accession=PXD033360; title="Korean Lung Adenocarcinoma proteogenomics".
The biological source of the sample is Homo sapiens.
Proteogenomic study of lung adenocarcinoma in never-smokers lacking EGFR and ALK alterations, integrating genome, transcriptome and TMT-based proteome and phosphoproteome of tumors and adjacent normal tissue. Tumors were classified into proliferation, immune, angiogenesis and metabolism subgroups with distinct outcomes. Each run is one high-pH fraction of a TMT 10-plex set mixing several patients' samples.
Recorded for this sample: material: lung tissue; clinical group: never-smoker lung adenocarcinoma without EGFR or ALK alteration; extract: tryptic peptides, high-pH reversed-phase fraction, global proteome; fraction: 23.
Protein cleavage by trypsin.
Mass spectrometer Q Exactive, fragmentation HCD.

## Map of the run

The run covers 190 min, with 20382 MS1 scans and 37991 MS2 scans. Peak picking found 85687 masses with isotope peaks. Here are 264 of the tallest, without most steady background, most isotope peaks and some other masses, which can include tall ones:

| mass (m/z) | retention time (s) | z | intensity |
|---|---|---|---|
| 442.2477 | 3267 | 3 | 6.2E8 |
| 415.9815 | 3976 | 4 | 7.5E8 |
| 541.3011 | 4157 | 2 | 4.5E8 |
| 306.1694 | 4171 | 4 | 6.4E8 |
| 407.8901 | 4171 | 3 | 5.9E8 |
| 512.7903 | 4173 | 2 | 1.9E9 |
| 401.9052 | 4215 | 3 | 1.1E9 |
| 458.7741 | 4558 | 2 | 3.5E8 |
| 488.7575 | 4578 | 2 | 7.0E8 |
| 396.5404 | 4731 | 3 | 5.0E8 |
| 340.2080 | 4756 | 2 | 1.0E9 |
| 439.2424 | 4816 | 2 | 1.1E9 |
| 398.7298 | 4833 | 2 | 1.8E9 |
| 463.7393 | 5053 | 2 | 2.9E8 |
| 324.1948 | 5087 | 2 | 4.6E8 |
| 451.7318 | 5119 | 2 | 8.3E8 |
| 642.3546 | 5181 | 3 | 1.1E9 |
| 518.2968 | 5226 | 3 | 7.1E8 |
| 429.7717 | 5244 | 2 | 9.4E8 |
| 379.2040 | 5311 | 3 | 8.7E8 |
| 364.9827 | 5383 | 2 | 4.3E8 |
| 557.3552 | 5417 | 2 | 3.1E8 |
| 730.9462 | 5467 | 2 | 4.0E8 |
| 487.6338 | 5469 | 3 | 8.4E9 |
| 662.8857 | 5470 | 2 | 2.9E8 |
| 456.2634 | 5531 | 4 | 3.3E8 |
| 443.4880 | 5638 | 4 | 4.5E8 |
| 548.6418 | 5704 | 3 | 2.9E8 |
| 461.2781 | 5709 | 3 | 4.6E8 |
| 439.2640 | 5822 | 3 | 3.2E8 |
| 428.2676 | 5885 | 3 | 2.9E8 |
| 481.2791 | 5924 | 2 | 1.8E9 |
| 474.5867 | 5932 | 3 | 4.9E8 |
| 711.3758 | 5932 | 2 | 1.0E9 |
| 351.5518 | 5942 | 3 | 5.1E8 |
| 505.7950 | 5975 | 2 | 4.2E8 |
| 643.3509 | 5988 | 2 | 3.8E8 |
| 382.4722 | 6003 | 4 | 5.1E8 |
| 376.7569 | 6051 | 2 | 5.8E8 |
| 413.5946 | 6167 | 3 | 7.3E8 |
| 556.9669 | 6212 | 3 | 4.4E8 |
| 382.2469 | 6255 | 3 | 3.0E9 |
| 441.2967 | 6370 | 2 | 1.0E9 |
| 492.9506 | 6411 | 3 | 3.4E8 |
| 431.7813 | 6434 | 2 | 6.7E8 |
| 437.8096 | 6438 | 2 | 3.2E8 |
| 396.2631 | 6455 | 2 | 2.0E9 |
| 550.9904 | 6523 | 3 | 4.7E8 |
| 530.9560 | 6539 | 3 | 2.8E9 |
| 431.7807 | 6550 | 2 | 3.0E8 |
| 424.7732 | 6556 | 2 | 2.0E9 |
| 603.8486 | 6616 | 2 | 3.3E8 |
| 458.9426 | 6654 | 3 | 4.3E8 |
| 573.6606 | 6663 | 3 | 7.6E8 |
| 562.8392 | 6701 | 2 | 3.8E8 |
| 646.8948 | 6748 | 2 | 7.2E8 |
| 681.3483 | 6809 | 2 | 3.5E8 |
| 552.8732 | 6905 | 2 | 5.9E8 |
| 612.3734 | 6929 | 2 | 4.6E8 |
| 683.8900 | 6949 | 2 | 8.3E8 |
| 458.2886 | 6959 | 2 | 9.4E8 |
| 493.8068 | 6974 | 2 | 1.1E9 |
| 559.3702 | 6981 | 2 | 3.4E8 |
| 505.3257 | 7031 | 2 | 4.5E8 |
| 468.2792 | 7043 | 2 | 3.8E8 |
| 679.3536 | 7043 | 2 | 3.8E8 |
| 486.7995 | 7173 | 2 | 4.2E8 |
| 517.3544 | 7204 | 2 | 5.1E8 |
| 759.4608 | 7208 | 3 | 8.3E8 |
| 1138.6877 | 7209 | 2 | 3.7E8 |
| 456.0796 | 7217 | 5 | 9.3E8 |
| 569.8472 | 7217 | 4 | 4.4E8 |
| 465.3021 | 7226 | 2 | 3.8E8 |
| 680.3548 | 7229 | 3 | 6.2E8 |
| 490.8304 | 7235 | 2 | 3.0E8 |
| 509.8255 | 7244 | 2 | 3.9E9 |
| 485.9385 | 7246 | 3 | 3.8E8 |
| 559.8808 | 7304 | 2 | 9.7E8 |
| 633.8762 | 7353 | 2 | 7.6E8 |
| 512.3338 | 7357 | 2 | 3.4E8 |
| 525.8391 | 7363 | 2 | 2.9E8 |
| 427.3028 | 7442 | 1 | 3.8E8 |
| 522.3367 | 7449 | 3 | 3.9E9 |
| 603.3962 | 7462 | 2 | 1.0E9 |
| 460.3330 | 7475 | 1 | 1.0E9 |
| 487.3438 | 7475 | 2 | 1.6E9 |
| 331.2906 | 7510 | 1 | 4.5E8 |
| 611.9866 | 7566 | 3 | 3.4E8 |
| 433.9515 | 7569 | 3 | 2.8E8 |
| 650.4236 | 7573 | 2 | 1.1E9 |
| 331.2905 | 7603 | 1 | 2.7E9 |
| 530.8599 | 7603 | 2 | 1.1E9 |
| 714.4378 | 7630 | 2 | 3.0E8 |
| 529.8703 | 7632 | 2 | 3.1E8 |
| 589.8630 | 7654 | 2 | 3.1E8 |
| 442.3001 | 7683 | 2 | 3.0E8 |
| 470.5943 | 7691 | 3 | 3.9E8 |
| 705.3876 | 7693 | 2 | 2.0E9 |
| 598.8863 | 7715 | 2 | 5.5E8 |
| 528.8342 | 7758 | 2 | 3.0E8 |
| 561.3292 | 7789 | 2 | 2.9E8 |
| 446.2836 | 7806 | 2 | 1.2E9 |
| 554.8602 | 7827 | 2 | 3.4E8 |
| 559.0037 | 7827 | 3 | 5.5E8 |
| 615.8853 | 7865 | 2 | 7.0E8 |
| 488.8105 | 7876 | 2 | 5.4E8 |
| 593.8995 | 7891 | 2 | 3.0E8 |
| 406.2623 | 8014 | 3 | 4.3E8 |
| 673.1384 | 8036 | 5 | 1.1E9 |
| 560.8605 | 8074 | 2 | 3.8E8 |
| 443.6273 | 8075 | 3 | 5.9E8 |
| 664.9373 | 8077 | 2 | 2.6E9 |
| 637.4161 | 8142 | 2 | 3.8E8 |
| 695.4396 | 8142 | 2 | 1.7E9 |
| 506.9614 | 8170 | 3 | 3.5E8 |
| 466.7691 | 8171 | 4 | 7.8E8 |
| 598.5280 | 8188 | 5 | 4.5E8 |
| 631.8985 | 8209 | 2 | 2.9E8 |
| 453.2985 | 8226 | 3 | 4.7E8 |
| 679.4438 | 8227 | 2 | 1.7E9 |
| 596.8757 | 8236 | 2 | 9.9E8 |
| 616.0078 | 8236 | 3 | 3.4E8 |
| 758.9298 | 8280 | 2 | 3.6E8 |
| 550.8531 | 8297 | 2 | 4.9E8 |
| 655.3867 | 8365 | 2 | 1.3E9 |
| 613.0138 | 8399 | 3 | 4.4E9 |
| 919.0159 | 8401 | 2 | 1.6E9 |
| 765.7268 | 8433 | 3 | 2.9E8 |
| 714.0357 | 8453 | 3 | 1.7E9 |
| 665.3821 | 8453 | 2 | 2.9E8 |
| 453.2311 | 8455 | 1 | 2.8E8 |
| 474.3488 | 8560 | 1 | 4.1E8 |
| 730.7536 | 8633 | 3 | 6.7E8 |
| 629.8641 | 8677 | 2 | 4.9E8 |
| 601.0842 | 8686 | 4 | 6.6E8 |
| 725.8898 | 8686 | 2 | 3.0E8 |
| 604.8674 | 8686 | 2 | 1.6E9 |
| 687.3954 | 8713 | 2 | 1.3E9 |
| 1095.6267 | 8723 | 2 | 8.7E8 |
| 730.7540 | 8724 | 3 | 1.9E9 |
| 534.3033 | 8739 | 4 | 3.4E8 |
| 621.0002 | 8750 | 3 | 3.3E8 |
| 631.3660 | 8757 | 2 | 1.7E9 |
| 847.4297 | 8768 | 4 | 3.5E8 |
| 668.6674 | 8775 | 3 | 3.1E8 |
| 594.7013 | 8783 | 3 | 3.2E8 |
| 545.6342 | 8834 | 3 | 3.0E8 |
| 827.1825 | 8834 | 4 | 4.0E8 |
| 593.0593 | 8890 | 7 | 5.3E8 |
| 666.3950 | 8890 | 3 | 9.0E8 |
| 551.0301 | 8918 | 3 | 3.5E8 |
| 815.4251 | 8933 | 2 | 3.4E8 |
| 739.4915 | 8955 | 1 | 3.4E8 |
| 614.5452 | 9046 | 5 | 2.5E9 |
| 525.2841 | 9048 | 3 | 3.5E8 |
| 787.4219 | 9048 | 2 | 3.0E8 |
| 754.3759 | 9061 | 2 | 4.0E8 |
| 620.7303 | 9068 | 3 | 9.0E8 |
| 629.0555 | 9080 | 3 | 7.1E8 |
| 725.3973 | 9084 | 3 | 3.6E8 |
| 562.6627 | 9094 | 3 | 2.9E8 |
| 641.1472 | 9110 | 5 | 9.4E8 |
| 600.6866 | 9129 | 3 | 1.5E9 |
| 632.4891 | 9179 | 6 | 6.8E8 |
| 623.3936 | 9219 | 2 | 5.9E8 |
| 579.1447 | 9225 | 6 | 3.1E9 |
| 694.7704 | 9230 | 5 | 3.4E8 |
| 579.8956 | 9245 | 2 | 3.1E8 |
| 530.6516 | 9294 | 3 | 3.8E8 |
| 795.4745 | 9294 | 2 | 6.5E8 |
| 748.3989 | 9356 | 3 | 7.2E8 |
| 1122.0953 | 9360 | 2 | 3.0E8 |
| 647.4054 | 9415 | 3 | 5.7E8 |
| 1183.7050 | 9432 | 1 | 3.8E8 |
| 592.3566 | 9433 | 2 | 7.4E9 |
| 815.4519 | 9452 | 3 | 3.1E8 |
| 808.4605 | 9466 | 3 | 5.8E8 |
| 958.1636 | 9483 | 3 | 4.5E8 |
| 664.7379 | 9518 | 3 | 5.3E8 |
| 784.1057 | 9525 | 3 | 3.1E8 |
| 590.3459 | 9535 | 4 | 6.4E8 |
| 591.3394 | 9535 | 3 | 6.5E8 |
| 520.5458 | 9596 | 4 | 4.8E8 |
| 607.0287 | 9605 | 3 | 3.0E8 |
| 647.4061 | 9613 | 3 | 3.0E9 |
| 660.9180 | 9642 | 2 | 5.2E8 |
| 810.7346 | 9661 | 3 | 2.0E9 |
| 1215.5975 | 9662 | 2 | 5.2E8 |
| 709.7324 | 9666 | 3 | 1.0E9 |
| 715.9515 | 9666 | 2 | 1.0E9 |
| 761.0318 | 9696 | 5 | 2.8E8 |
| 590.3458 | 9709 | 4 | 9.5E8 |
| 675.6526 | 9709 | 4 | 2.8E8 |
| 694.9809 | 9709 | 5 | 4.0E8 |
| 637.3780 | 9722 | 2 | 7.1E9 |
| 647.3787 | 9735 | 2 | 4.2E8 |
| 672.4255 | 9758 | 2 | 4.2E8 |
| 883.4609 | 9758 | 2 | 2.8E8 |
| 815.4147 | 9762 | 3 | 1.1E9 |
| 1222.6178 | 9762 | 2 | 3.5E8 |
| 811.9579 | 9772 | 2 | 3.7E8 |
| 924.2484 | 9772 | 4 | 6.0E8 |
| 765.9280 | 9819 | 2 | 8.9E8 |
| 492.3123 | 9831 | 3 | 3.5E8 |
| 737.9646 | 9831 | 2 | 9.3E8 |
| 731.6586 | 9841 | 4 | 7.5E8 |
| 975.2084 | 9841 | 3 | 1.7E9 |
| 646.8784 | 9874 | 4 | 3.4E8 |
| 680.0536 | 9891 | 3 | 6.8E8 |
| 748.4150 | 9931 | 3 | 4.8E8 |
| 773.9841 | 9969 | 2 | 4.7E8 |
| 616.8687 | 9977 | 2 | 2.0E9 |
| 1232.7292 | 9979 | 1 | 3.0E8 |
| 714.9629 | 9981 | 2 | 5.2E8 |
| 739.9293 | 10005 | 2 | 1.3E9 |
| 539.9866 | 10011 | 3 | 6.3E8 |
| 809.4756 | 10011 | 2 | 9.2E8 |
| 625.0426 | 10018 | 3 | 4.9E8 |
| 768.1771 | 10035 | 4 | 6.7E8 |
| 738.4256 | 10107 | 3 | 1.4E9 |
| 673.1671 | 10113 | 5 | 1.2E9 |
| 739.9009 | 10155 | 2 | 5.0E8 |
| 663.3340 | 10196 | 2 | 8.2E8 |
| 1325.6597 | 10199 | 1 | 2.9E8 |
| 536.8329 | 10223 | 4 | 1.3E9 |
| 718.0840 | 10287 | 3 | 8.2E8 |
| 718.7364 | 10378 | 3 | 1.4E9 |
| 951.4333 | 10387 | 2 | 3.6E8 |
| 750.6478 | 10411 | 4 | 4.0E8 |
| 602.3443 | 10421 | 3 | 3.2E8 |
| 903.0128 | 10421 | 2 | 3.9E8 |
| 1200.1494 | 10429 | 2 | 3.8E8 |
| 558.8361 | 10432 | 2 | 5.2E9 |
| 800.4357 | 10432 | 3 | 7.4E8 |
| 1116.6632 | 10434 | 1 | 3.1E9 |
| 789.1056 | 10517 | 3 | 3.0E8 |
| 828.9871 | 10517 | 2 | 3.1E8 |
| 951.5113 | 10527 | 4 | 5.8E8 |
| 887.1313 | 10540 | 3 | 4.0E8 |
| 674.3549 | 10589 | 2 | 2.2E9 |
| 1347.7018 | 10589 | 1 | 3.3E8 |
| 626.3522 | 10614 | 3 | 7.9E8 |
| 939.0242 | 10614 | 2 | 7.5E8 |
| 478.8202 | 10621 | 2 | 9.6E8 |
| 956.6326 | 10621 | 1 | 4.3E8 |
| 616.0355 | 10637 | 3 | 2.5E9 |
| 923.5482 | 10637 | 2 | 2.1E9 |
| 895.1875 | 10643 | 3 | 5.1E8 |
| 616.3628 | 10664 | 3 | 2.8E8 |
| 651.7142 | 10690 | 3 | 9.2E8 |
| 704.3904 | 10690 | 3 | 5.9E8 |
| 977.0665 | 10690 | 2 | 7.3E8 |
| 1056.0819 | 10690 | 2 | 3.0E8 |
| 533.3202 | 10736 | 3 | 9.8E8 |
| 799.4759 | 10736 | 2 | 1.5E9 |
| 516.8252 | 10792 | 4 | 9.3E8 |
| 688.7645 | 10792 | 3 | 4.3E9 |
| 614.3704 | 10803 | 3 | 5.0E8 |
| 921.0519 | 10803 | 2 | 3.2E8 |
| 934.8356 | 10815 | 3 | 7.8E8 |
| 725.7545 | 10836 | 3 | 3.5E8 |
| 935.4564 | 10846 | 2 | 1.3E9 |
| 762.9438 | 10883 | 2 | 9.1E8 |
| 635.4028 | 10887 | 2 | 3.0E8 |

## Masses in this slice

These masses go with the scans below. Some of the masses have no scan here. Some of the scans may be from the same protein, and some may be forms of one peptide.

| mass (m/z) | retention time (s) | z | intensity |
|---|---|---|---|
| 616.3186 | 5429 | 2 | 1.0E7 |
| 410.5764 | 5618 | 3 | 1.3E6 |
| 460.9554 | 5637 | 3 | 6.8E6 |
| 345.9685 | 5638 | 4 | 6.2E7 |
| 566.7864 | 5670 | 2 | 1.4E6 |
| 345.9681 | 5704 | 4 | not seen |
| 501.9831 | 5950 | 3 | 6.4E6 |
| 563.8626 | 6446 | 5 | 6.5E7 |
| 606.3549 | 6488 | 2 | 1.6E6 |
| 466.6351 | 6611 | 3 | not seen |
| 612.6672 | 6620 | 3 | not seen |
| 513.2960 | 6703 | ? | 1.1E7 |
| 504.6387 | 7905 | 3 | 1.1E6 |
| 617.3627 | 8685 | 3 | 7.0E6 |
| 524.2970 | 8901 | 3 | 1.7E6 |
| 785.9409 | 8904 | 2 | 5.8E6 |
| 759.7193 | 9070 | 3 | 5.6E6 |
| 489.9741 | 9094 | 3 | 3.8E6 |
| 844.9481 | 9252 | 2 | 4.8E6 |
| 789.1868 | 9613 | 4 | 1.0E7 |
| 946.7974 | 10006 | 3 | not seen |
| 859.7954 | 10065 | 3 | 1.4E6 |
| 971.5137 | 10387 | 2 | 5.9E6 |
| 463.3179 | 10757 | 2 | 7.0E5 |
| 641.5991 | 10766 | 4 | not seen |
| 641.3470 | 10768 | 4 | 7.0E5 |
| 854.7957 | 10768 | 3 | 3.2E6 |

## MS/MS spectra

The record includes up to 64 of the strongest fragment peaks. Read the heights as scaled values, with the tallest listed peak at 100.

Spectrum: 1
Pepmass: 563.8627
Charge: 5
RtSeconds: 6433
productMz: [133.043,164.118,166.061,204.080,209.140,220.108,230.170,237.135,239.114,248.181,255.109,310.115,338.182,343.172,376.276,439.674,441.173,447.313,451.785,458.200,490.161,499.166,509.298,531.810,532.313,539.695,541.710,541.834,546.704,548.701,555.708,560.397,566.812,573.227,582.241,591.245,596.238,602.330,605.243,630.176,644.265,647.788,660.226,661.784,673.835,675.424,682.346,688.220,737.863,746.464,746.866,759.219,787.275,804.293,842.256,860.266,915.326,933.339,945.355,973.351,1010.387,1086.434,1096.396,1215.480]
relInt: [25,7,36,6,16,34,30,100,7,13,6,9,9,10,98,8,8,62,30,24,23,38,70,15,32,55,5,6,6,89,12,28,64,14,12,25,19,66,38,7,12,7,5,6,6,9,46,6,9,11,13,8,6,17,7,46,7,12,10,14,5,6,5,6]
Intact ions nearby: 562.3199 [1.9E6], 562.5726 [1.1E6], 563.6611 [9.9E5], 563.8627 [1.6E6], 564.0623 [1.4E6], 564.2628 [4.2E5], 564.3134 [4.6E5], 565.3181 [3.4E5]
Assignments: no assignments
Sequences that fit: none found

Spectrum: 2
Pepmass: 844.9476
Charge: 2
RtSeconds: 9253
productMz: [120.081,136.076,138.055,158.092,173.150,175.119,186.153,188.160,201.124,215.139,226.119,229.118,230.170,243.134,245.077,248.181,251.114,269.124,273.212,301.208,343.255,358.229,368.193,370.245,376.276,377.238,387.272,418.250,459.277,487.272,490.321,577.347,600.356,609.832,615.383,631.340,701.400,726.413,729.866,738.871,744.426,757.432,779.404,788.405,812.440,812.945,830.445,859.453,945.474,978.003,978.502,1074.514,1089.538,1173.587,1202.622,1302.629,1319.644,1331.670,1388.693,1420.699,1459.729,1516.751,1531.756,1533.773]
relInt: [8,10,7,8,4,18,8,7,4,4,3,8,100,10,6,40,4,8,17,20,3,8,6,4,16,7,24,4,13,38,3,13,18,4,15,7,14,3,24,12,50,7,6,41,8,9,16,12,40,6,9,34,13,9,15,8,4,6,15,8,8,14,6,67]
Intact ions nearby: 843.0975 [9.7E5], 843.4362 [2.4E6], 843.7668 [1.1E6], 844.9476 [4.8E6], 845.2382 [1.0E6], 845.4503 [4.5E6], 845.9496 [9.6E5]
Assignments:
387.27  y3 +RVI
615.38  y5 +VE
744.43  y6 +E
859.45  y7 +D
1089.54  y9 +TE
1202.62  y10 +L
1331.67  y11 +E
1388.69  y12 +G
301.21  b1 +(tmt)-A
358.23  b2 +G
487.27  b3 +E
600.36  b4 +L
701.40  b5 +T
830.45  b6 +E
945.47  b7 +D
1074.51  b8 +E
1173.59  b9 +V
1302.63  b10 +E
729.87  b11++ +R
779.40  b12++ +V
370.25  y3-NH3
726.41  y6-H2O
812.44  b6-H2O
273.21  a1
459.28  a3
201.12  internal EV-CO
215.14  internal LT
229.12  internal EV
243.13  internal EL
245.08  internal ED
230.17  cleaved tag
Sequences that fit: {"(tmt)-AGELTEDEVERVI": "confident"}
From: Small ribosomal subunit protein uS13 (RPS18, P62269)

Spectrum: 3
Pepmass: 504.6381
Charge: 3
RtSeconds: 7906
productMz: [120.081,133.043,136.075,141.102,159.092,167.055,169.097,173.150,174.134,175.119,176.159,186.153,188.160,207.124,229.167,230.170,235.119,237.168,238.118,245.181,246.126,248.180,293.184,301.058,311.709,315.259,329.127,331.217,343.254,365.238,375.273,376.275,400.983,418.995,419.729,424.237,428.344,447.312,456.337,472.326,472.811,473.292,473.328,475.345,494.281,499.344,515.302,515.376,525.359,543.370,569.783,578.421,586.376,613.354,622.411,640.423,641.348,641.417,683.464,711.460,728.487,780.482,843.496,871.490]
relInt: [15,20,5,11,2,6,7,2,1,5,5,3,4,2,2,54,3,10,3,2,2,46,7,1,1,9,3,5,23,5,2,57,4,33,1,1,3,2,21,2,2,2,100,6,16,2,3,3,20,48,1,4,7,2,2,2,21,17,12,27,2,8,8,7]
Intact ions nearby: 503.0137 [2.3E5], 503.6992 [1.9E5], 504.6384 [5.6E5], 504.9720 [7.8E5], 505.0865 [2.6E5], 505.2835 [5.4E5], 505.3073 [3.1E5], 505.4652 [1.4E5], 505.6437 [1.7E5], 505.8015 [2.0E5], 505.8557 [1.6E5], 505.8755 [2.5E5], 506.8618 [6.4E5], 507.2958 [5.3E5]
Assignments:
376.28  y1 +K(tmt)
473.33  y2 +P
237.17  y2++
641.42  y4 +PA
343.25  b1 +(tmt)-L
456.34  b2 +L
543.37  b3 +S
640.42  b4 +P
711.46  b5 +A
871.49  b6 +C(cam)
525.36  b3-H2O
622.41  b4-H2O
315.26  a1
428.34  a2
515.38  a3
683.46  a5
843.50  a6
141.10  internal PA-CO
169.10  internal PA
329.13  internal PAC(cam)
133.04  immonium C(cam)
230.17  cleaved tag
Sequences that fit: {"(tmt)-LLSPAC(cam)PAPK(tmt)": "confident"}
From: Serine/threonine-protein phosphatase 6 regulatory subunit 2 (PPP6R2, O75170)

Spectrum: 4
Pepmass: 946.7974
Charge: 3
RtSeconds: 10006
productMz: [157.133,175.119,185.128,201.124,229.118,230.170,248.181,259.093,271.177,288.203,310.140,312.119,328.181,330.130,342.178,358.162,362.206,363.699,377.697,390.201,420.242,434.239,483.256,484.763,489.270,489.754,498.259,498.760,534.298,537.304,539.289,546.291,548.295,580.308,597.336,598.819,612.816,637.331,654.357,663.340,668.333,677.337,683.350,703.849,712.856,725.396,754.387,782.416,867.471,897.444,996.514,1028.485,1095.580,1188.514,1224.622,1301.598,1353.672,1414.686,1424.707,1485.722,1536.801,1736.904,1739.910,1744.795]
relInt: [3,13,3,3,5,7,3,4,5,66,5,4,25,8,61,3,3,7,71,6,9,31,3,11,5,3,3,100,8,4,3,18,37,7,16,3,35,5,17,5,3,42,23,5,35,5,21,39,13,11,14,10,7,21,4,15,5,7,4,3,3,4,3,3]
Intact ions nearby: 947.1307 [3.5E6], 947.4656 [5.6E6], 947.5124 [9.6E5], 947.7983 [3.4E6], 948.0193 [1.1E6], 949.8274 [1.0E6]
Assignments:
175.12  y1 +R
288.20  y2 +L
597.34  y5 +PPD
654.36  y6 +G
725.40  y7 +A
782.42  y8 +G
897.44  y9 +D
1028.49  y10 +M
1188.51  y11 +C(cam)
1301.60  y12 +L
1414.69  y13 +L
1485.72  y14 +A
390.20  b1 +(tmt)-C(cam)
489.27  b2 +V
546.29  b3 +G
683.35  b4 +H
342.18  b4++
754.39  b5 +A
377.70  b5++
867.47  b6 +L
434.24  b6++
996.51  b7 +E
498.76  b7++
1095.58  b8 +V
548.30  b8++
1224.62  b9 +E
612.82  b9++
1353.67  b10 +E
677.34  b10++
1424.71  b11 +A
712.86  b11++
271.18  y2-NH3
483.26  y4-NH3
580.31  y5-NH3
637.33  y6-NH3
489.75  b7-H2O++
539.29  b8-H2O++
668.33  b10-H2O++
703.85  b11-H2O++
362.21  a1
157.13  internal AL-CO
185.13  internal AL
201.12  internal EV-CO
229.12  internal EV
259.09  internal EE
310.14  internal PPD
312.12  internal EEA-H2O
330.13  internal EEA
358.16  internal EVE
230.17  cleaved tag
Sequences that fit: {"(tmt)-C(cam)VGHALEVEEALLC(cam)MDGAGPPDLR": "confident"}
From: Thymidine phosphorylase (TYMP, P19971)

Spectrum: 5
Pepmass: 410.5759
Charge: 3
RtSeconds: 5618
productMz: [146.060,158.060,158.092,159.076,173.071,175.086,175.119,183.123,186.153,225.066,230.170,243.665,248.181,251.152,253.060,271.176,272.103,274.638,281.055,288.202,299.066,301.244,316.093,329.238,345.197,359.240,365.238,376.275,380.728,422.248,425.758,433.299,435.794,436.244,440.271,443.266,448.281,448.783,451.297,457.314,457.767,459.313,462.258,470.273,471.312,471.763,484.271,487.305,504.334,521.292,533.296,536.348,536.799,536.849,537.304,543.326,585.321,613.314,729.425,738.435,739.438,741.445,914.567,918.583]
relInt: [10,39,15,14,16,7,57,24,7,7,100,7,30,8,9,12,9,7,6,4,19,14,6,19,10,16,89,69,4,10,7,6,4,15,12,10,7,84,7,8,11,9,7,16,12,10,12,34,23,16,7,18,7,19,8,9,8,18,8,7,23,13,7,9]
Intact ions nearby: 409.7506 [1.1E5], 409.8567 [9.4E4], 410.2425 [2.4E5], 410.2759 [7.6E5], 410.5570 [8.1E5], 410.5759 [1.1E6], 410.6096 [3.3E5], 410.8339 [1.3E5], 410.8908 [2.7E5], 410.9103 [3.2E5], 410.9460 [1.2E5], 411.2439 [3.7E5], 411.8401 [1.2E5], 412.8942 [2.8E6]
Assignments:
175.12  y1 +R
288.20  y2 +L
359.24  y3 +A
729.43  y6 +ELQ
443.27  y7++ +R
345.20  b1 +(tmt)-D
251.15  b2++ +R
436.24  b5++ +ELQ
471.76  b6++ +A
158.09  y1-NH3
271.18  y2-NH3
470.27  y4-NH3
484.27  b2-NH3
613.31  b3-NH3
230.17  cleaved tag
Sequences that fit: {"(tmt)-DRELQALR": "confident"}
From: Kinesin-like protein KIF1C (KIF1C, O43896)

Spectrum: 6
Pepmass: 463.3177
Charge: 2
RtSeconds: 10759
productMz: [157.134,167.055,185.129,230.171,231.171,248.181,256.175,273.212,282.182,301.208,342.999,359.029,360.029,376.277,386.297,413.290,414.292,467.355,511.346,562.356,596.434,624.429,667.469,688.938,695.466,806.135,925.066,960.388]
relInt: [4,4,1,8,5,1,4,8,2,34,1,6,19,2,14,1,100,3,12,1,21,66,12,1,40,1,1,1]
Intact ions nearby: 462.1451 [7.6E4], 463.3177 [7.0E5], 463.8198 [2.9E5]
Assignments:
231.17  y2 +LV
301.21  b1 +(tmt)-A
414.29  b2 +L
511.35  b3 +P
624.43  b4 +L
695.47  b5 +A
273.21  a1
386.30  a2
596.43  a4
667.47  a5
157.13  internal LA-CO
185.13  internal LA
282.18  internal PLA
230.17  cleaved tag
Sequences that fit: {"(tmt)-ALPLALV": "probable"}
From: Thymidine phosphorylase (TYMP, P19971) (or a close relative)

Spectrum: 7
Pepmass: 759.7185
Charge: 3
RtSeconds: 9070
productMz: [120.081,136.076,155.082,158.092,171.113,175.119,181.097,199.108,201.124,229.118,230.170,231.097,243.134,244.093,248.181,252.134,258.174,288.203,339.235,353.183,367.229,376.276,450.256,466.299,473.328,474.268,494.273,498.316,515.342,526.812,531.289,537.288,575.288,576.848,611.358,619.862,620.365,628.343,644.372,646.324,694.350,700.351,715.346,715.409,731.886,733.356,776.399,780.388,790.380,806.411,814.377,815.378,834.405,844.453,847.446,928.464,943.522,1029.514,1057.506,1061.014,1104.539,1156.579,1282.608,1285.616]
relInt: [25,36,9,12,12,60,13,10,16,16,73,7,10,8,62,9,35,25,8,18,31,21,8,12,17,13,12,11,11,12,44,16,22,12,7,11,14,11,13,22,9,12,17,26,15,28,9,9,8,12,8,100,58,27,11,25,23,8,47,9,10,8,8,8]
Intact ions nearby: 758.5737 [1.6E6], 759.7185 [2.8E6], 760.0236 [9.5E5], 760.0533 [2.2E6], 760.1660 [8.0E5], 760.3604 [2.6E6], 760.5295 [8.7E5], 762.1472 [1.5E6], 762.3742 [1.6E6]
Assignments:
175.12  y1 +R
515.34  y4 +LAR
258.17  y4++
731.89  y12++
450.26  b2 +(tmt)-GY
537.29  b3 +S
700.35  b4 +Y
815.38  b5 +D
928.46  b6 +L
1057.51  b7 +E
1156.58  b8 +V
1285.62  b9 +E
158.09  y1-NH3
498.32  y4-NH3
776.40  y6-NH3
847.45  y7-NH3
1104.54  y9-NH3
780.39  y13-H2O++
1029.51  a7
136.08  immonium Y
230.17  cleaved tag
Sequences that fit: {"(tmt)-GYSYDLEVEQAYDLARR": "confident"}
From: Proteasome subunit beta type-5 (PSMB5, P28074)

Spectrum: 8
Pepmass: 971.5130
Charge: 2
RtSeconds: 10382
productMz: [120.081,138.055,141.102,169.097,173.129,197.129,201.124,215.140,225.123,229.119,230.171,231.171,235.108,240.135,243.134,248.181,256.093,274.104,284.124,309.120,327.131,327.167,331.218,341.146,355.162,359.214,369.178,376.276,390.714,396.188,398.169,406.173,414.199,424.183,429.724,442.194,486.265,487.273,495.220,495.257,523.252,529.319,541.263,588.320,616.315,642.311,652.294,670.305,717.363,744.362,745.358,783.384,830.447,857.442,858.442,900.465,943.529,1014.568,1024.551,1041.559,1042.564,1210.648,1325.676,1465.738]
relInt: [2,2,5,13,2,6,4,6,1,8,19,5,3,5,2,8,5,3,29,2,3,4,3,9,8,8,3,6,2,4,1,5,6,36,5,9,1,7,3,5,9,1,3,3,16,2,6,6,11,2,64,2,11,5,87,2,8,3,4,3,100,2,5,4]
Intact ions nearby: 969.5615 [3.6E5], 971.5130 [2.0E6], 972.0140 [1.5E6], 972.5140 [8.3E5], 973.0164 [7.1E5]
Assignments:
231.17  y2 +LV
900.47  y9
359.21  b1 +(tmt)-E
487.27  b2 +Q
616.32  b3 +E
745.36  b4 +E
858.44  b5 +L
1042.56  b7 +LA
1210.65  b9 +PA
1325.68  b10 +D
1024.55  b7-H2O
1465.74  b12-H2O
331.22  a1
588.32  a3
717.36  a4
830.45  a5
1014.57  a7
141.10  internal AP-CO
169.10  internal AP
173.13  internal TV-CO
201.12  internal TV
215.14  internal EL-CO
225.12  internal EL-H2O
229.12  internal VE
240.14  internal APA
243.13  internal EL
256.09  internal DGT-H2O
274.10  internal DGT
284.12  internal PAD
341.15  internal PADG
355.16  internal APAD
442.19  internal PADGT
541.26  internal PADGTV
230.17  cleaved tag
Sequences that fit: {"(tmt)-EQEELLAPADGTVELV": "confident"}
From: Thymidine phosphorylase (TYMP, P19971)

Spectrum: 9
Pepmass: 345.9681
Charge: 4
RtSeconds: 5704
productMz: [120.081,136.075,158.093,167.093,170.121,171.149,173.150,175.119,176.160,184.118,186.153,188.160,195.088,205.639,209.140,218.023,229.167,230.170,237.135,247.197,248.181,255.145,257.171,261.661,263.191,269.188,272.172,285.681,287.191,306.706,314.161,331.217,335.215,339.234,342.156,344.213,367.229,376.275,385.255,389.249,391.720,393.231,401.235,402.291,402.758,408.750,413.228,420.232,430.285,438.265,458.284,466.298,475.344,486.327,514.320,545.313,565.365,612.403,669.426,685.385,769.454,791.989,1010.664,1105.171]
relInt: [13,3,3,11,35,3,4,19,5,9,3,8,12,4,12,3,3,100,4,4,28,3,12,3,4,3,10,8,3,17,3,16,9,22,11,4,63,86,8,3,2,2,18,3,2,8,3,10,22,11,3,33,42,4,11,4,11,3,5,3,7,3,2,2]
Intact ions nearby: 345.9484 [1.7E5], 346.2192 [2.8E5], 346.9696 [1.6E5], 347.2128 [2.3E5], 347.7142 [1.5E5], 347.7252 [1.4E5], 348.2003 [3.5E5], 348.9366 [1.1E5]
Assignments:
376.28  y1 +K(tmt)
475.34  y2 +V
612.40  y3 +H
306.71  y3++
669.43  y4 +G
335.22  y4++
408.75  y5++ +F
458.28  y6++ +V
367.23  b1 +(tmt)-H
184.12  b1++
466.30  b2 +V
565.37  b3 +V
769.45  b5 +FG
339.23  a1
167.09  internal GH-CO
195.09  internal GH
209.14  internal HV-CO
237.14  internal HV
342.16  internal FGH
120.08  immonium F
230.17  cleaved tag
Sequences that fit: {"(tmt)-HVVFGHVK(tmt)": "confident"}
From: Peptidyl-prolyl cis-trans isomerase F, mitochondrial (PPIF, P30405)

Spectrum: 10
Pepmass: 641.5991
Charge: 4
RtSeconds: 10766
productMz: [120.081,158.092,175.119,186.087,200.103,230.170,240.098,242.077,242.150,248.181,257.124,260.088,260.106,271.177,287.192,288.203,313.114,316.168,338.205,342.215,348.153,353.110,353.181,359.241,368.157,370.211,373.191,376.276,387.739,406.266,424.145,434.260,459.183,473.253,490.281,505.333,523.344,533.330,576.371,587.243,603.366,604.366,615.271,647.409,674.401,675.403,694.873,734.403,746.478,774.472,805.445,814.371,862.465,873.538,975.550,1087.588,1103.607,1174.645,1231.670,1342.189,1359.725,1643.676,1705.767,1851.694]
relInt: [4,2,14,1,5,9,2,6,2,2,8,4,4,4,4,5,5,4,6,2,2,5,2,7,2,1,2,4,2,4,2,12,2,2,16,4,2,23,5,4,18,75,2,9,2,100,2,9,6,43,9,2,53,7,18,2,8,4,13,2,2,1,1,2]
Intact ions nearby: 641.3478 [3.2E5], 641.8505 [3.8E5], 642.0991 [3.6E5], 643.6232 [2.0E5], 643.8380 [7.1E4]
Assignments:
175.12  y1 +R
288.20  y2 +I
359.24  y3 +A
490.28  y4 +M
603.37  y5 +L
734.40  y6 +M
805.45  y7 +A
862.47  y8 +G
975.55  y9 +I
1103.61  y10 +Q
1174.65  y11 +A
1231.67  y12 +G
1359.73  y13 +Q
287.19  b1 +(tmt)-G
434.26  b2 +F
533.33  b3 +V
604.37  b4 +A
675.40  b5 +A
774.47  b6 +V
873.54  b7 +V
158.09  y1-NH3
271.18  y2-NH3
342.22  y3-NH3
473.25  y4-NH3
406.27  a2
505.33  a3
576.37  a4
647.41  a5
746.48  a6
186.09  internal QG
200.10  internal AQ
242.08  internal N(deam)GS-H2O
242.15  internal QI
257.12  internal AQG
260.09  internal N(deam)GS
260.11  internal GAM
316.17  internal AML
370.21  internal GAQI
373.19  internal IGAM
120.08  immonium F
230.17  cleaved tag
Sequences that fit: {"(tmt)-GFVAAVVN(deam)GSAQGAQIGAMLMAIR with an M+1 precursor": "probable"}
From: Thymidine phosphorylase (TYMP, P19971)

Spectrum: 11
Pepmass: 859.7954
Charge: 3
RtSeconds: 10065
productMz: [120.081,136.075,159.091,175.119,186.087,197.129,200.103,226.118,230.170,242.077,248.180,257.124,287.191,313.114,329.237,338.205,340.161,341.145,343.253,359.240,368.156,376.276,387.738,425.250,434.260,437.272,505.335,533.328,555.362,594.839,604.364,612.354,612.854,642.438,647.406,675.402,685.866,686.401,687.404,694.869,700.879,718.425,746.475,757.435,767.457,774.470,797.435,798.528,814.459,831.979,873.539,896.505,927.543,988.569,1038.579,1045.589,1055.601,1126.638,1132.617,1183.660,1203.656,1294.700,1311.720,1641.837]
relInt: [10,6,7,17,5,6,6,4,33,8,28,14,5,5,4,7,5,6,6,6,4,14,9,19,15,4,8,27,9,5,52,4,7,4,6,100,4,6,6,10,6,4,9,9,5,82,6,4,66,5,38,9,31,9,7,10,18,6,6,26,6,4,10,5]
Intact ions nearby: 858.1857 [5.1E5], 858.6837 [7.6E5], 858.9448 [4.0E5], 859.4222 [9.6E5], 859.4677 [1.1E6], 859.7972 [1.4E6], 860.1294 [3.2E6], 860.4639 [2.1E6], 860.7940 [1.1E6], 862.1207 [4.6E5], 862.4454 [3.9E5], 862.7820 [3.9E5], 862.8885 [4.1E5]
Assignments:
175.12  y1 +R
359.24  y3 +AI
287.19  b1 +(tmt)-G
434.26  b2 +F
533.33  b3 +V
604.36  b4 +A
675.40  b5 +A
774.47  b6 +V
873.54  b7 +V
555.36  y5-CH4SO
686.40  y6-CH4SO
757.44  y7-CH4SO
814.46  y8-CH4SO
927.54  y9-CH4SO
1055.60  y10-CH4SO
1126.64  y11-CH4SO
1183.66  y12-CH4SO
1311.72  y13-CH4SO
505.34  a3
647.41  a5
746.48  a6
186.09  internal QG
200.10  internal AQ
257.12  internal AQG
120.08  immonium F
230.17  cleaved tag
Sequences that fit: {"(tmt)-GFVAAVVNGSAQGAQIGAMLM(ox)AIR": "possible", "(tmt)-GFVAAVVNGSAQGAQIGAM(ox)LMAIR": "possible"}
From: Thymidine phosphorylase (TYMP, P19971)

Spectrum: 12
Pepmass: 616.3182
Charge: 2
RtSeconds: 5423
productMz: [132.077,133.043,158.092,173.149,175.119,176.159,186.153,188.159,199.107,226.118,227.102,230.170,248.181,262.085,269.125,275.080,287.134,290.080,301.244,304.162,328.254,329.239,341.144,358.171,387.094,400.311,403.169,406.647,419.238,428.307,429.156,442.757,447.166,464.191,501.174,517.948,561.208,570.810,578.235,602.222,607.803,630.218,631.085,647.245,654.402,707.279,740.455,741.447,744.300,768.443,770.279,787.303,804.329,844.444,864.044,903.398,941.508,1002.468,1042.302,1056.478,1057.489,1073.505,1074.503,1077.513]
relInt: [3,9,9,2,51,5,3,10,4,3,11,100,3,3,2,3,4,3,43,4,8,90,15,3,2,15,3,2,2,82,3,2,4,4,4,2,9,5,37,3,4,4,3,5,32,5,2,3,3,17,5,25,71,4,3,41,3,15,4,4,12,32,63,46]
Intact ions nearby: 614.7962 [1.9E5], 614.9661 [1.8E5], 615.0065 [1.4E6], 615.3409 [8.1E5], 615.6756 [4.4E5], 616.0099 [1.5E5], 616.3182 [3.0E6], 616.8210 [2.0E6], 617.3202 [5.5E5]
Assignments:
175.12  y1 +R
304.16  y2 +E
464.19  y3 +C(cam)
578.24  y4 +N
707.28  y5 +E
804.33  y6 +P
903.40  y7 +V
329.24  b1 +(tmt)-V
428.31  b2 +V
654.40  b4 +PE
768.44  b5 +N
158.09  y1-NH3
287.13  y2-NH3
447.17  y3-NH3
561.21  y4-NH3
787.30  y6-NH3
301.24  a1
400.31  a2
740.46  a5
607.80  p-NH3++
199.11  internal PE-CO
227.10  internal PE
262.09  internal C(cam)E-CO
275.08  internal NC(cam)
290.08  internal C(cam)E
341.14  internal PEN
501.17  internal PENC(cam)
630.22  internal PENC(cam)E
133.04  immonium C(cam)
230.17  cleaved tag
Sequences that fit: {"(tmt)-VVPENC(cam)ER": "confident"}
From: Peptidyl-prolyl cis-trans isomerase FKBP9 (FKBP9, O95302)

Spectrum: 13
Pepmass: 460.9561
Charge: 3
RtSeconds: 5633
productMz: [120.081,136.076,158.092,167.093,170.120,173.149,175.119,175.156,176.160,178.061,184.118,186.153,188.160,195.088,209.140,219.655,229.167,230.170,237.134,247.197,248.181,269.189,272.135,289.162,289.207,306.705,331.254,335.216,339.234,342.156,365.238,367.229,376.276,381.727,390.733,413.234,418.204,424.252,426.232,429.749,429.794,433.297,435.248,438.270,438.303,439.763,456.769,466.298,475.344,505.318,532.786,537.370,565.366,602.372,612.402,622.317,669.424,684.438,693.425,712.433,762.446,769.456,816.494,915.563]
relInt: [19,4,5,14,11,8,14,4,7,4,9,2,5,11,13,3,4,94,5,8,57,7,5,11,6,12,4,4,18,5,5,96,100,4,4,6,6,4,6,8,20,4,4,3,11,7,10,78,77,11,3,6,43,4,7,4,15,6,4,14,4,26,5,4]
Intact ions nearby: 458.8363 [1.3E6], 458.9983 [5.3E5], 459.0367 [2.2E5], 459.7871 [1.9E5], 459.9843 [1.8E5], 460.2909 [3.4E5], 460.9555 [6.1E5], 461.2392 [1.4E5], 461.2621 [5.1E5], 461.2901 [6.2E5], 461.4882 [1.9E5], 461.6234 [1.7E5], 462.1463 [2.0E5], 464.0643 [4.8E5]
The same neutral mass as scan 9, in a different charge state. The peaks in common include scan 9's b3, b5, y1, y2, y3, y3++, y4 and y4++.
Assignments:
376.28  y1 +K(tmt)
475.34  y2 +V
612.40  y3 +H
306.71  y3++
669.42  y4 +G
335.22  y4++
816.49  y5 +F
915.56  y6 +V
367.23  b1 +(tmt)-H
184.12  b1++
466.30  b2 +V
565.37  b3 +V
712.43  b4 +F
769.46  b5 +G
339.23  a1
438.30  a2
537.37  a3
684.44  a4
167.09  internal GH-CO
195.09  internal GH
209.14  internal HV-CO
237.13  internal HV
342.16  internal FGH
120.08  immonium F
230.17  cleaved tag
Sequences that fit: {"(tmt)-HVVFGHVK(tmt)": "confident"}
From: Peptidyl-prolyl cis-trans isomerase F, mitochondrial (PPIF, P30405)

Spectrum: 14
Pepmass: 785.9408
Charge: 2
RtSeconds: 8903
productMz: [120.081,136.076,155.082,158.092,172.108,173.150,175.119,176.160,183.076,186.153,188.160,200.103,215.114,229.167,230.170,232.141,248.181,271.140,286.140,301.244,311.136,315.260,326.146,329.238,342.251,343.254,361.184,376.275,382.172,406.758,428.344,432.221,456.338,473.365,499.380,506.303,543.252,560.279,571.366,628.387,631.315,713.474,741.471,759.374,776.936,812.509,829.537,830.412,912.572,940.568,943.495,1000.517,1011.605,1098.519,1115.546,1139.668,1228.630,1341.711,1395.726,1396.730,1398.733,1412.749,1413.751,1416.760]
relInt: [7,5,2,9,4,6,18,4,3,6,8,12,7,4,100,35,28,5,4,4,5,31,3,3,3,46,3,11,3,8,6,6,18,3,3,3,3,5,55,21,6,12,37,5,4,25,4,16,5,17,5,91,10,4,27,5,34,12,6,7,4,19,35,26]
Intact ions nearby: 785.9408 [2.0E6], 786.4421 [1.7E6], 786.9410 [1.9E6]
Assignments:
175.12  y1 +R
232.14  y2 +G
361.18  y3 +E
432.22  y4 +A
560.28  y5 +Q
631.32  y6 +A
759.37  y7 +Q
830.41  y8 +A
943.50  y9 +L
1000.52  y10 +G
1115.55  y11 +D
1228.63  y12 +L
343.25  b1 +(tmt)-L
456.34  b2 +L
571.37  b3 +D
628.39  b4 +G
741.47  b5 +L
812.51  b6 +A
940.57  b7 +Q
1011.61  b8 +A
1139.67  b9 +Q
158.09  y1-NH3
215.11  y2-NH3
543.25  y5-NH3
1098.52  y11-NH3
315.26  a1
428.34  a2
713.47  a5
912.57  a7
776.94  p-H2O++
172.11  internal AQ-CO
200.10  internal AQ
271.14  internal AQA
286.14  internal LDG
230.17  cleaved tag
Sequences that fit: {"(tmt)-LLDGLAQAQAEGR": "confident"}
From: 1-phosphatidylinositol 4,5-bisphosphate phosphodiesterase beta-3 (PLCB3, Q01970)

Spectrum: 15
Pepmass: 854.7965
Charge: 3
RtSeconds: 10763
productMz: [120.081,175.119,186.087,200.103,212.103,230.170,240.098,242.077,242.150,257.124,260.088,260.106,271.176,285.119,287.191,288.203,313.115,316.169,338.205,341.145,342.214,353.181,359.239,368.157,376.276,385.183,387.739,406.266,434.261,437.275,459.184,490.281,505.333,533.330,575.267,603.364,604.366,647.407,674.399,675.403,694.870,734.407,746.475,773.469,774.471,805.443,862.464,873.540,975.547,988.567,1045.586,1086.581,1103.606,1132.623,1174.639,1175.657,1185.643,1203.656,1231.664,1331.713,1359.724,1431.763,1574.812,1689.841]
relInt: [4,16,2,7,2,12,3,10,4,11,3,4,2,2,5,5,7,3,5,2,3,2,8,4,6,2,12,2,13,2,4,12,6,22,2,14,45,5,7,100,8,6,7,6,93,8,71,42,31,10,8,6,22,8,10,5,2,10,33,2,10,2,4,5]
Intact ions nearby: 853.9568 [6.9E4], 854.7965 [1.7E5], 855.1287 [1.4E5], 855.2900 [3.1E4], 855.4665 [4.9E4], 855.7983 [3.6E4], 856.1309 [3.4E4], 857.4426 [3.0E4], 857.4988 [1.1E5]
Assignments:
175.12  y1 +R
288.20  y2 +I
359.24  y3 +A
490.28  y4 +M
603.36  y5 +L
734.41  y6 +M
805.44  y7 +A
862.46  y8 +G
975.55  y9 +I
1103.61  y10 +Q
1174.64  y11 +A
1231.66  y12 +G
1359.72  y13 +Q
1574.81  y16 +GSA
1689.84  y17 +N(deam)
287.19  b1 +(tmt)-G
434.26  b2 +F
533.33  b3 +V
604.37  b4 +A
675.40  b5 +A
774.47  b6 +V
873.54  b7 +V
988.57  b8 +N(deam)
1045.59  b9 +G
1132.62  b10 +S
1203.66  b11 +A
1331.71  b12 +Q
271.18  y2-NH3
342.21  y3-NH3
1086.58  y10-NH3
1185.64  b11-H2O
406.27  a2
505.33  a3
647.41  a5
746.48  a6
1175.66  a11
186.09  internal QG
200.10  internal AQ
242.08  internal N(deam)GS-H2O
242.15  internal QI
257.12  internal AQG
260.09  internal N(deam)GS
260.11  internal GAM
316.17  internal AML
385.18  internal QGAQ
120.08  immonium F
230.17  cleaved tag
Sequences that fit: {"(tmt)-GFVAAVVN(deam)GSAQGAQIGAMLMAIR": "confident"}
From: Thymidine phosphorylase (TYMP, P19971)

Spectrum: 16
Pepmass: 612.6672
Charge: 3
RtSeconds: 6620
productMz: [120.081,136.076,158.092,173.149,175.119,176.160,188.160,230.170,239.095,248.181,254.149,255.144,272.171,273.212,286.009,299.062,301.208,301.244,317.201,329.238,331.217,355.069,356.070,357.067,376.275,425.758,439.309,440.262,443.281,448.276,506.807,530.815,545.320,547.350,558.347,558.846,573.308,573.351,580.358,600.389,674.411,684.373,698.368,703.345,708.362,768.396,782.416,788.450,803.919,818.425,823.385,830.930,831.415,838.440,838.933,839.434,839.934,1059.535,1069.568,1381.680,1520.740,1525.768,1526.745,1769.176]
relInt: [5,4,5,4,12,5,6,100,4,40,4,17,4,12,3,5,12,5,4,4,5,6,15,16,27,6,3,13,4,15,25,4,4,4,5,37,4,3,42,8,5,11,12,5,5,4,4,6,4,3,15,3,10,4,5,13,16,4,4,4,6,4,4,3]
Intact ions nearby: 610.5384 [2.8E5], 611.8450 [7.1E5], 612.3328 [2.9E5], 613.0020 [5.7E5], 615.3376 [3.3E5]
Assignments:
175.12  y1 +R
272.17  y2 +P
440.26  y4 +PA
506.81  y7++ +NTK(tmt)
301.21  b1 +(tmt)-A
448.28  b2 +F
708.36  b4 +ME
823.39  b5 +D
698.37  b8++ +NTK(tmt)
782.42  b10++ +PA
158.09  y1-NH3
255.14  y2-NH3
273.21  a1
120.08  immonium F
230.17  cleaved tag
Sequences that fit: {"(tmt)-AFMEDNTK(tmt)PAPR with an M+1 precursor": "confident"}
From: Olfactomedin-like protein 1 (OLFML1, Q6UWY5)

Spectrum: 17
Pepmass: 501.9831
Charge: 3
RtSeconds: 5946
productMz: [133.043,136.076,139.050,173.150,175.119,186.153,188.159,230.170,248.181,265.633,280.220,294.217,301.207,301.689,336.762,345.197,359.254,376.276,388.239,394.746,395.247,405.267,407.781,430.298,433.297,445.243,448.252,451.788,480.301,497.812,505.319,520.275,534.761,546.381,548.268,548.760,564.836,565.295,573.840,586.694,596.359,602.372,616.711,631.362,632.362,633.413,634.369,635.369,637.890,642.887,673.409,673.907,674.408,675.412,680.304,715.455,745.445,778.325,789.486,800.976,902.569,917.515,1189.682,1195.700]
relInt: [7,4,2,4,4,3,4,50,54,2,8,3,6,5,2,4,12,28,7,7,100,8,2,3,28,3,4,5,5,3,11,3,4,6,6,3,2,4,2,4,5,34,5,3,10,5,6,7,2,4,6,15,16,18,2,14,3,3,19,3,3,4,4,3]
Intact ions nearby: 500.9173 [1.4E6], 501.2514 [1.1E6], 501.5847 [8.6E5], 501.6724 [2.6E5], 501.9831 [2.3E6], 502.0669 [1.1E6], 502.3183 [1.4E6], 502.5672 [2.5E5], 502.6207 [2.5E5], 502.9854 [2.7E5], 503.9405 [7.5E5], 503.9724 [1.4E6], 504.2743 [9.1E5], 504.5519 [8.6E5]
Assignments:
376.28  y1 +K(tmt)
505.32  y2 +E
602.37  y3 +P
301.69  y3++
715.46  y4 +I
917.52  y6 +SD
294.22  b1++ +(tmt)-K(tmt)
789.49  b3 +SD
395.25  b3++
902.57  b4 +I
451.79  b4++
564.84  b6++ +PE
230.17  cleaved tag
Sequences that fit: {"(tmt)-K(tmt)SDIPEK(tmt)": "probable"}
From: Nucleolar transcription factor 1 (UBTF, P17480)

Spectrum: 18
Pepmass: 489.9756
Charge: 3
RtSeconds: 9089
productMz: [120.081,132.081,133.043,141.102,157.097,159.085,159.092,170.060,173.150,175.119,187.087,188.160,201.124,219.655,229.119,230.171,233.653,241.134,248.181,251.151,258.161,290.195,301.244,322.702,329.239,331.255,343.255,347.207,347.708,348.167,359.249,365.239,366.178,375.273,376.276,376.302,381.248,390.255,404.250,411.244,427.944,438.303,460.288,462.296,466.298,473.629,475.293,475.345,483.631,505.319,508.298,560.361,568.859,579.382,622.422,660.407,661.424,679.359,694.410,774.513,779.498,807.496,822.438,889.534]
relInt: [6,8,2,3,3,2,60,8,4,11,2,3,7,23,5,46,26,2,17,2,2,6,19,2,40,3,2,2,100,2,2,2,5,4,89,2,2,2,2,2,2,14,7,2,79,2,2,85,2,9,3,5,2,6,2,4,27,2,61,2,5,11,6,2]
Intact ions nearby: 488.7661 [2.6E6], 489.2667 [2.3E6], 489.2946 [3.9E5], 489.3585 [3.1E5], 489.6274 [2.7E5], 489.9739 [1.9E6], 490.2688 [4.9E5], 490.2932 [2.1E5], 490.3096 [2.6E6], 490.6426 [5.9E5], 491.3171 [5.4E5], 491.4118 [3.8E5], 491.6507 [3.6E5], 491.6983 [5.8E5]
Assignments:
376.28  y1 +K(tmt)
475.35  y2 +V
661.42  y3 +W
774.51  y4 +L
889.53  y5 +D
329.24  b1 +(tmt)-V
466.30  b2 +H
233.65  b2++
579.38  b3 +L
290.20  b3++
694.41  b4 +D
347.71  b4++
807.50  b5 +L
404.25  b5++
359.25  y1-NH3
322.70  y3-NH3++
301.24  a1
438.30  a2
779.50  a5
201.12  internal LD-CO
229.12  internal LD
251.15  internal HL
366.18  internal HLD
159.09  immonium W
230.17  cleaved tag
Sequences that fit: {"(tmt)-VHLDLWVK(tmt)": "confident"}
From: Nucleolar transcription factor 1 (UBTF, P17480)

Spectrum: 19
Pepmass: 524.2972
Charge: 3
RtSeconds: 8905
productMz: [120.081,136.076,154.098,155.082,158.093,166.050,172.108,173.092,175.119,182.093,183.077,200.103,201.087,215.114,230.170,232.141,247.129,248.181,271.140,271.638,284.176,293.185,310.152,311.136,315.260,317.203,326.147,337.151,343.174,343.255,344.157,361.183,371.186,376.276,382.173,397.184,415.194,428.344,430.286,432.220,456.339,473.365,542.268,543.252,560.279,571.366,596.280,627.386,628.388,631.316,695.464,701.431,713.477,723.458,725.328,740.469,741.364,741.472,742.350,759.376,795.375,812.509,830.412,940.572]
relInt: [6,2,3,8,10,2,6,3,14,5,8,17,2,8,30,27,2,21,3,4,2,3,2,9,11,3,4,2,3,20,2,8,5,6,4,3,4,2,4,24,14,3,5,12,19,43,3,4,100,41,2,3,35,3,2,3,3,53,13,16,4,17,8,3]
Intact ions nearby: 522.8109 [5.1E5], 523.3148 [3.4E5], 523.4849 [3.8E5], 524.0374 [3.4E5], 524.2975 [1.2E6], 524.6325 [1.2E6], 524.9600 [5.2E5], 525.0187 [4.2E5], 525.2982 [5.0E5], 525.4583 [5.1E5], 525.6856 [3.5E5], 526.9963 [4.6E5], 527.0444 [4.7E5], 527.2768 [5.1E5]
The same neutral mass as scan 14, at another charge and at about the same time. Shared peaks include scan 14's y1, y2, y3, y4, y5, y6, y7 and y8.
Assignments:
175.12  y1 +R
232.14  y2 +G
361.18  y3 +E
432.22  y4 +A
560.28  y5 +Q
631.32  y6 +A
759.38  y7 +Q
830.41  y8 +A
343.26  b1 +(tmt)-L
456.34  b2 +L
571.37  b3 +D
628.39  b4 +G
741.47  b5 +L
812.51  b6 +A
940.57  b7 +Q
158.09  y1-NH3
215.11  y2-NH3
343.17  y3-H2O
344.16  y3-NH3
415.19  y4-NH3
542.27  y5-H2O
543.25  y5-NH3
271.64  y5-H2O++
741.36  y7-H2O
742.35  y7-NH3
371.19  y7-H2O++
723.46  b5-H2O
315.26  a1
428.34  a2
713.48  a5
172.11  internal AQ-CO
173.09  internal AE-CO
183.08  internal AE-H2O
200.10  internal AQ
201.09  internal AE
271.14  internal AQA
230.17  cleaved tag
Sequences that fit: {"(tmt)-LLDGLAQAQAEGR": "confident"}
From: 1-phosphatidylinositol 4,5-bisphosphate phosphodiesterase beta-3 (PLCB3, Q01970)

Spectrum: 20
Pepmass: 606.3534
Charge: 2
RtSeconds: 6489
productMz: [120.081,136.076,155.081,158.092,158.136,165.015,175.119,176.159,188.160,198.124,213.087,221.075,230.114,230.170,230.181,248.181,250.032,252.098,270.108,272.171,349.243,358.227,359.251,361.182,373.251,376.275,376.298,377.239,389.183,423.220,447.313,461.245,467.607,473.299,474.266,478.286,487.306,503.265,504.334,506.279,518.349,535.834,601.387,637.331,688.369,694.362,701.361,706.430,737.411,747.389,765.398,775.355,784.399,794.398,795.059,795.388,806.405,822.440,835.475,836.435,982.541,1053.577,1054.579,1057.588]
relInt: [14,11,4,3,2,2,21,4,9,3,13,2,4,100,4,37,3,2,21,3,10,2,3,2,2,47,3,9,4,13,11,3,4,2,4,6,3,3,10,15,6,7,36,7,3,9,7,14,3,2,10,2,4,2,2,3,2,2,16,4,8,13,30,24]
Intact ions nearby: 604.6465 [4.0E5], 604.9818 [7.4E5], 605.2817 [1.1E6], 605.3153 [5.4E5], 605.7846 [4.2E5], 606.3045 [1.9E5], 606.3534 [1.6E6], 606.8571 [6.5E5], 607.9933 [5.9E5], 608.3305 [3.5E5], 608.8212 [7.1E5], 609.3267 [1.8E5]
Assignments:
376.28  y1 +K(tmt)
447.31  y2 +A
518.35  y3 +A
706.43  y5 +TS
835.48  y6 +E
377.24  b1 +(tmt)-F
506.28  b2 +E
694.36  b4 +TS
765.40  b5 +A
836.44  b6 +A
359.25  y1-NH3
747.39  b5-H2O
349.24  a1
478.29  a2
230.11  internal SAA
120.08  immonium F
230.17  cleaved tag
Sequences that fit: {"(tmt)-FETSAAK(tmt)": "probable"}
From: Vesicle-associated membrane protein 3 (VAMP3, Q15836) (or a close relative)

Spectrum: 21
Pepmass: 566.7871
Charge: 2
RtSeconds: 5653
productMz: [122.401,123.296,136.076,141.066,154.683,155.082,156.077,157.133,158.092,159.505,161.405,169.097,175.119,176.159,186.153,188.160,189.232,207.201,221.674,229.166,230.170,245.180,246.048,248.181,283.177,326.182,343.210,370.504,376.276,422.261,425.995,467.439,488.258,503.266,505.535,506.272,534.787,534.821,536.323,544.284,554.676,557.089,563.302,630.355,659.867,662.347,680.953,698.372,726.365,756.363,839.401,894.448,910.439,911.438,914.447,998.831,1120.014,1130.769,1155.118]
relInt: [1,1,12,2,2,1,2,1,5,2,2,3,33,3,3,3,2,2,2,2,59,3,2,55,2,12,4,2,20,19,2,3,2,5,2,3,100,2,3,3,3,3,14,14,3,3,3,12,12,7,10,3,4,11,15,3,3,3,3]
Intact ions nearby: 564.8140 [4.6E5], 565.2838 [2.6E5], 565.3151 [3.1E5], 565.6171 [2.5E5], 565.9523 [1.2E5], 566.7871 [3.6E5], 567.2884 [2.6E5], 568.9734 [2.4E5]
Assignments: no assignments
Sequences that fit: no confident match

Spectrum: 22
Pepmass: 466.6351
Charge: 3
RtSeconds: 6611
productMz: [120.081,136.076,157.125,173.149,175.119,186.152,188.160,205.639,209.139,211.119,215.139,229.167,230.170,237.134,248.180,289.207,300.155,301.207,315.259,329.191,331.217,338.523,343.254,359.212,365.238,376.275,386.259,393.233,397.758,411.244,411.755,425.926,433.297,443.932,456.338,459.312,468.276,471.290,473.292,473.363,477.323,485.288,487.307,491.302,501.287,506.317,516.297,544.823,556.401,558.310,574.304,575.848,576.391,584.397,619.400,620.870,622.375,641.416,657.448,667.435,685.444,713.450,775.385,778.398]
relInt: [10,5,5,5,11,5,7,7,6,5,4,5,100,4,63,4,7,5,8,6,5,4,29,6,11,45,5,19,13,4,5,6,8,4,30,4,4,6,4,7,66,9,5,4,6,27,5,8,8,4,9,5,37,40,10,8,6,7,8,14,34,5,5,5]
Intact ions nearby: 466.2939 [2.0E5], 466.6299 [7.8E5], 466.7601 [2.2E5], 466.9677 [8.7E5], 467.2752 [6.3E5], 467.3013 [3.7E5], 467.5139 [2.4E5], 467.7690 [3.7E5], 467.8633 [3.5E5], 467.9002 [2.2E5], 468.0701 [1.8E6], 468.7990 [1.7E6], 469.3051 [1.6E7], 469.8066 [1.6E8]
Assignments:
376.28  y1 +K(tmt)
477.32  y2 +T
576.39  y3 +V
713.45  y4 +H
343.25  b1 +(tmt)-L
456.34  b2 +L
584.40  b3 +Q
685.44  b4 +T
411.76  b5++ +H
459.31  y2-H2O
667.44  b4-H2O
315.26  a1
556.40  a3
657.45  a4
230.17  cleaved tag
Sequences that fit: {"(tmt)-LLQTHVTK(tmt)": "confident"}
From: ATP-sensitive inward rectifier potassium channel 15 (KCNJ15, Q99712)

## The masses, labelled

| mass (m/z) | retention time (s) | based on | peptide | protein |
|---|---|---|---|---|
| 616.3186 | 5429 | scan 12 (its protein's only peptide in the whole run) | (tmt)-VVPENC(cam)ER | FKBP9 (rests on one peptide) |
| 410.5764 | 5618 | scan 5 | (tmt)-DRELQALR | KIF1C |
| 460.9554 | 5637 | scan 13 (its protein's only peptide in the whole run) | (tmt)-HVVFGHVK(tmt) | PPIF (rests on one peptide) |
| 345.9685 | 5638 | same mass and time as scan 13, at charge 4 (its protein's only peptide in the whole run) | (tmt)-HVVFGHVK(tmt) | PPIF (rests on one peptide) |
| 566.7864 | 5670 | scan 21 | unknown | - |
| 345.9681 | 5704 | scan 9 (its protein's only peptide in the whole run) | (tmt)-HVVFGHVK(tmt) | PPIF (rests on one peptide) |
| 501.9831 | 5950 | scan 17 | (tmt)-K(tmt)SDIPEK(tmt) | UBTF |
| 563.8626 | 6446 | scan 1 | unknown | - |
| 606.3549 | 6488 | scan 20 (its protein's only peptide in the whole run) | (tmt)-FETSAAK(tmt) | VAMP3 (or a close relative) (rests on one peptide) |
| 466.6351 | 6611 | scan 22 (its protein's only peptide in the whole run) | (tmt)-LLQTHVTK(tmt) | KCNJ15 (rests on one peptide) |
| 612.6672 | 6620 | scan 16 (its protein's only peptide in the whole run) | (tmt)-AFMEDNTK(tmt)PAPR with an M+1 precursor | OLFML1 (rests on one peptide) |
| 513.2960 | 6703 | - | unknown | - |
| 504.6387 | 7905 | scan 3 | (tmt)-LLSPAC(cam)PAPK(tmt) | PPP6R2 |
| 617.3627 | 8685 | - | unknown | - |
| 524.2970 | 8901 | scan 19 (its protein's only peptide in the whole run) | (tmt)-LLDGLAQAQAEGR | PLCB3 (rests on one peptide) |
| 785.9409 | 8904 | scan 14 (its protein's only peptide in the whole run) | (tmt)-LLDGLAQAQAEGR | PLCB3 (rests on one peptide) |
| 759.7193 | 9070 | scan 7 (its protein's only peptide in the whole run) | (tmt)-GYSYDLEVEQAYDLARR | PSMB5 (rests on one peptide) |
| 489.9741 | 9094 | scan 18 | (tmt)-VHLDLWVK(tmt) | UBTF |
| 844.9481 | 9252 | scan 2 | (tmt)-AGELTEDEVERVI | RPS18 |
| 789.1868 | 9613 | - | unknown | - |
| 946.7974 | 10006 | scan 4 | (tmt)-C(cam)VGHALEVEEALLC(cam)MDGAGPPDLR | TYMP |
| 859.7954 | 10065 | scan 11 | (tmt)-GFVAAVVNGSAQGAQIGAMLM(ox)AIR (site uncertain) | TYMP |
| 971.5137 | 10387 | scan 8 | (tmt)-EQEELLAPADGTVELV | TYMP |
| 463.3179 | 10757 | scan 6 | (tmt)-ALPLALV | TYMP (or a close relative) |
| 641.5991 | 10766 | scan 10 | (tmt)-GFVAAVVN(deam)GSAQGAQIGAMLMAIR with an M+1 precursor | TYMP |
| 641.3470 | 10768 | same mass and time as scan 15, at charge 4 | (tmt)-GFVAAVVN(deam)GSAQGAQIGAMLMAIR | TYMP |
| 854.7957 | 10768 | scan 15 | (tmt)-GFVAAVVN(deam)GSAQGAQIGAMLMAIR | TYMP |

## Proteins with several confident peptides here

- Scans 4, 6, 8, 10, 11 and 15: 4 peptides of Thymidine phosphorylase (TYMP, P19971). These scans cover residues 56-79, 280-303, 377-392 and 394-400 of its 482 residues. 1 of the peptides could also come from a close relative.
- Scans 17 and 18: 2 peptides of Nucleolar transcription factor 1 (UBTF, P17480). These scans cover residues 192-198 and 628-635 of its 764 residues.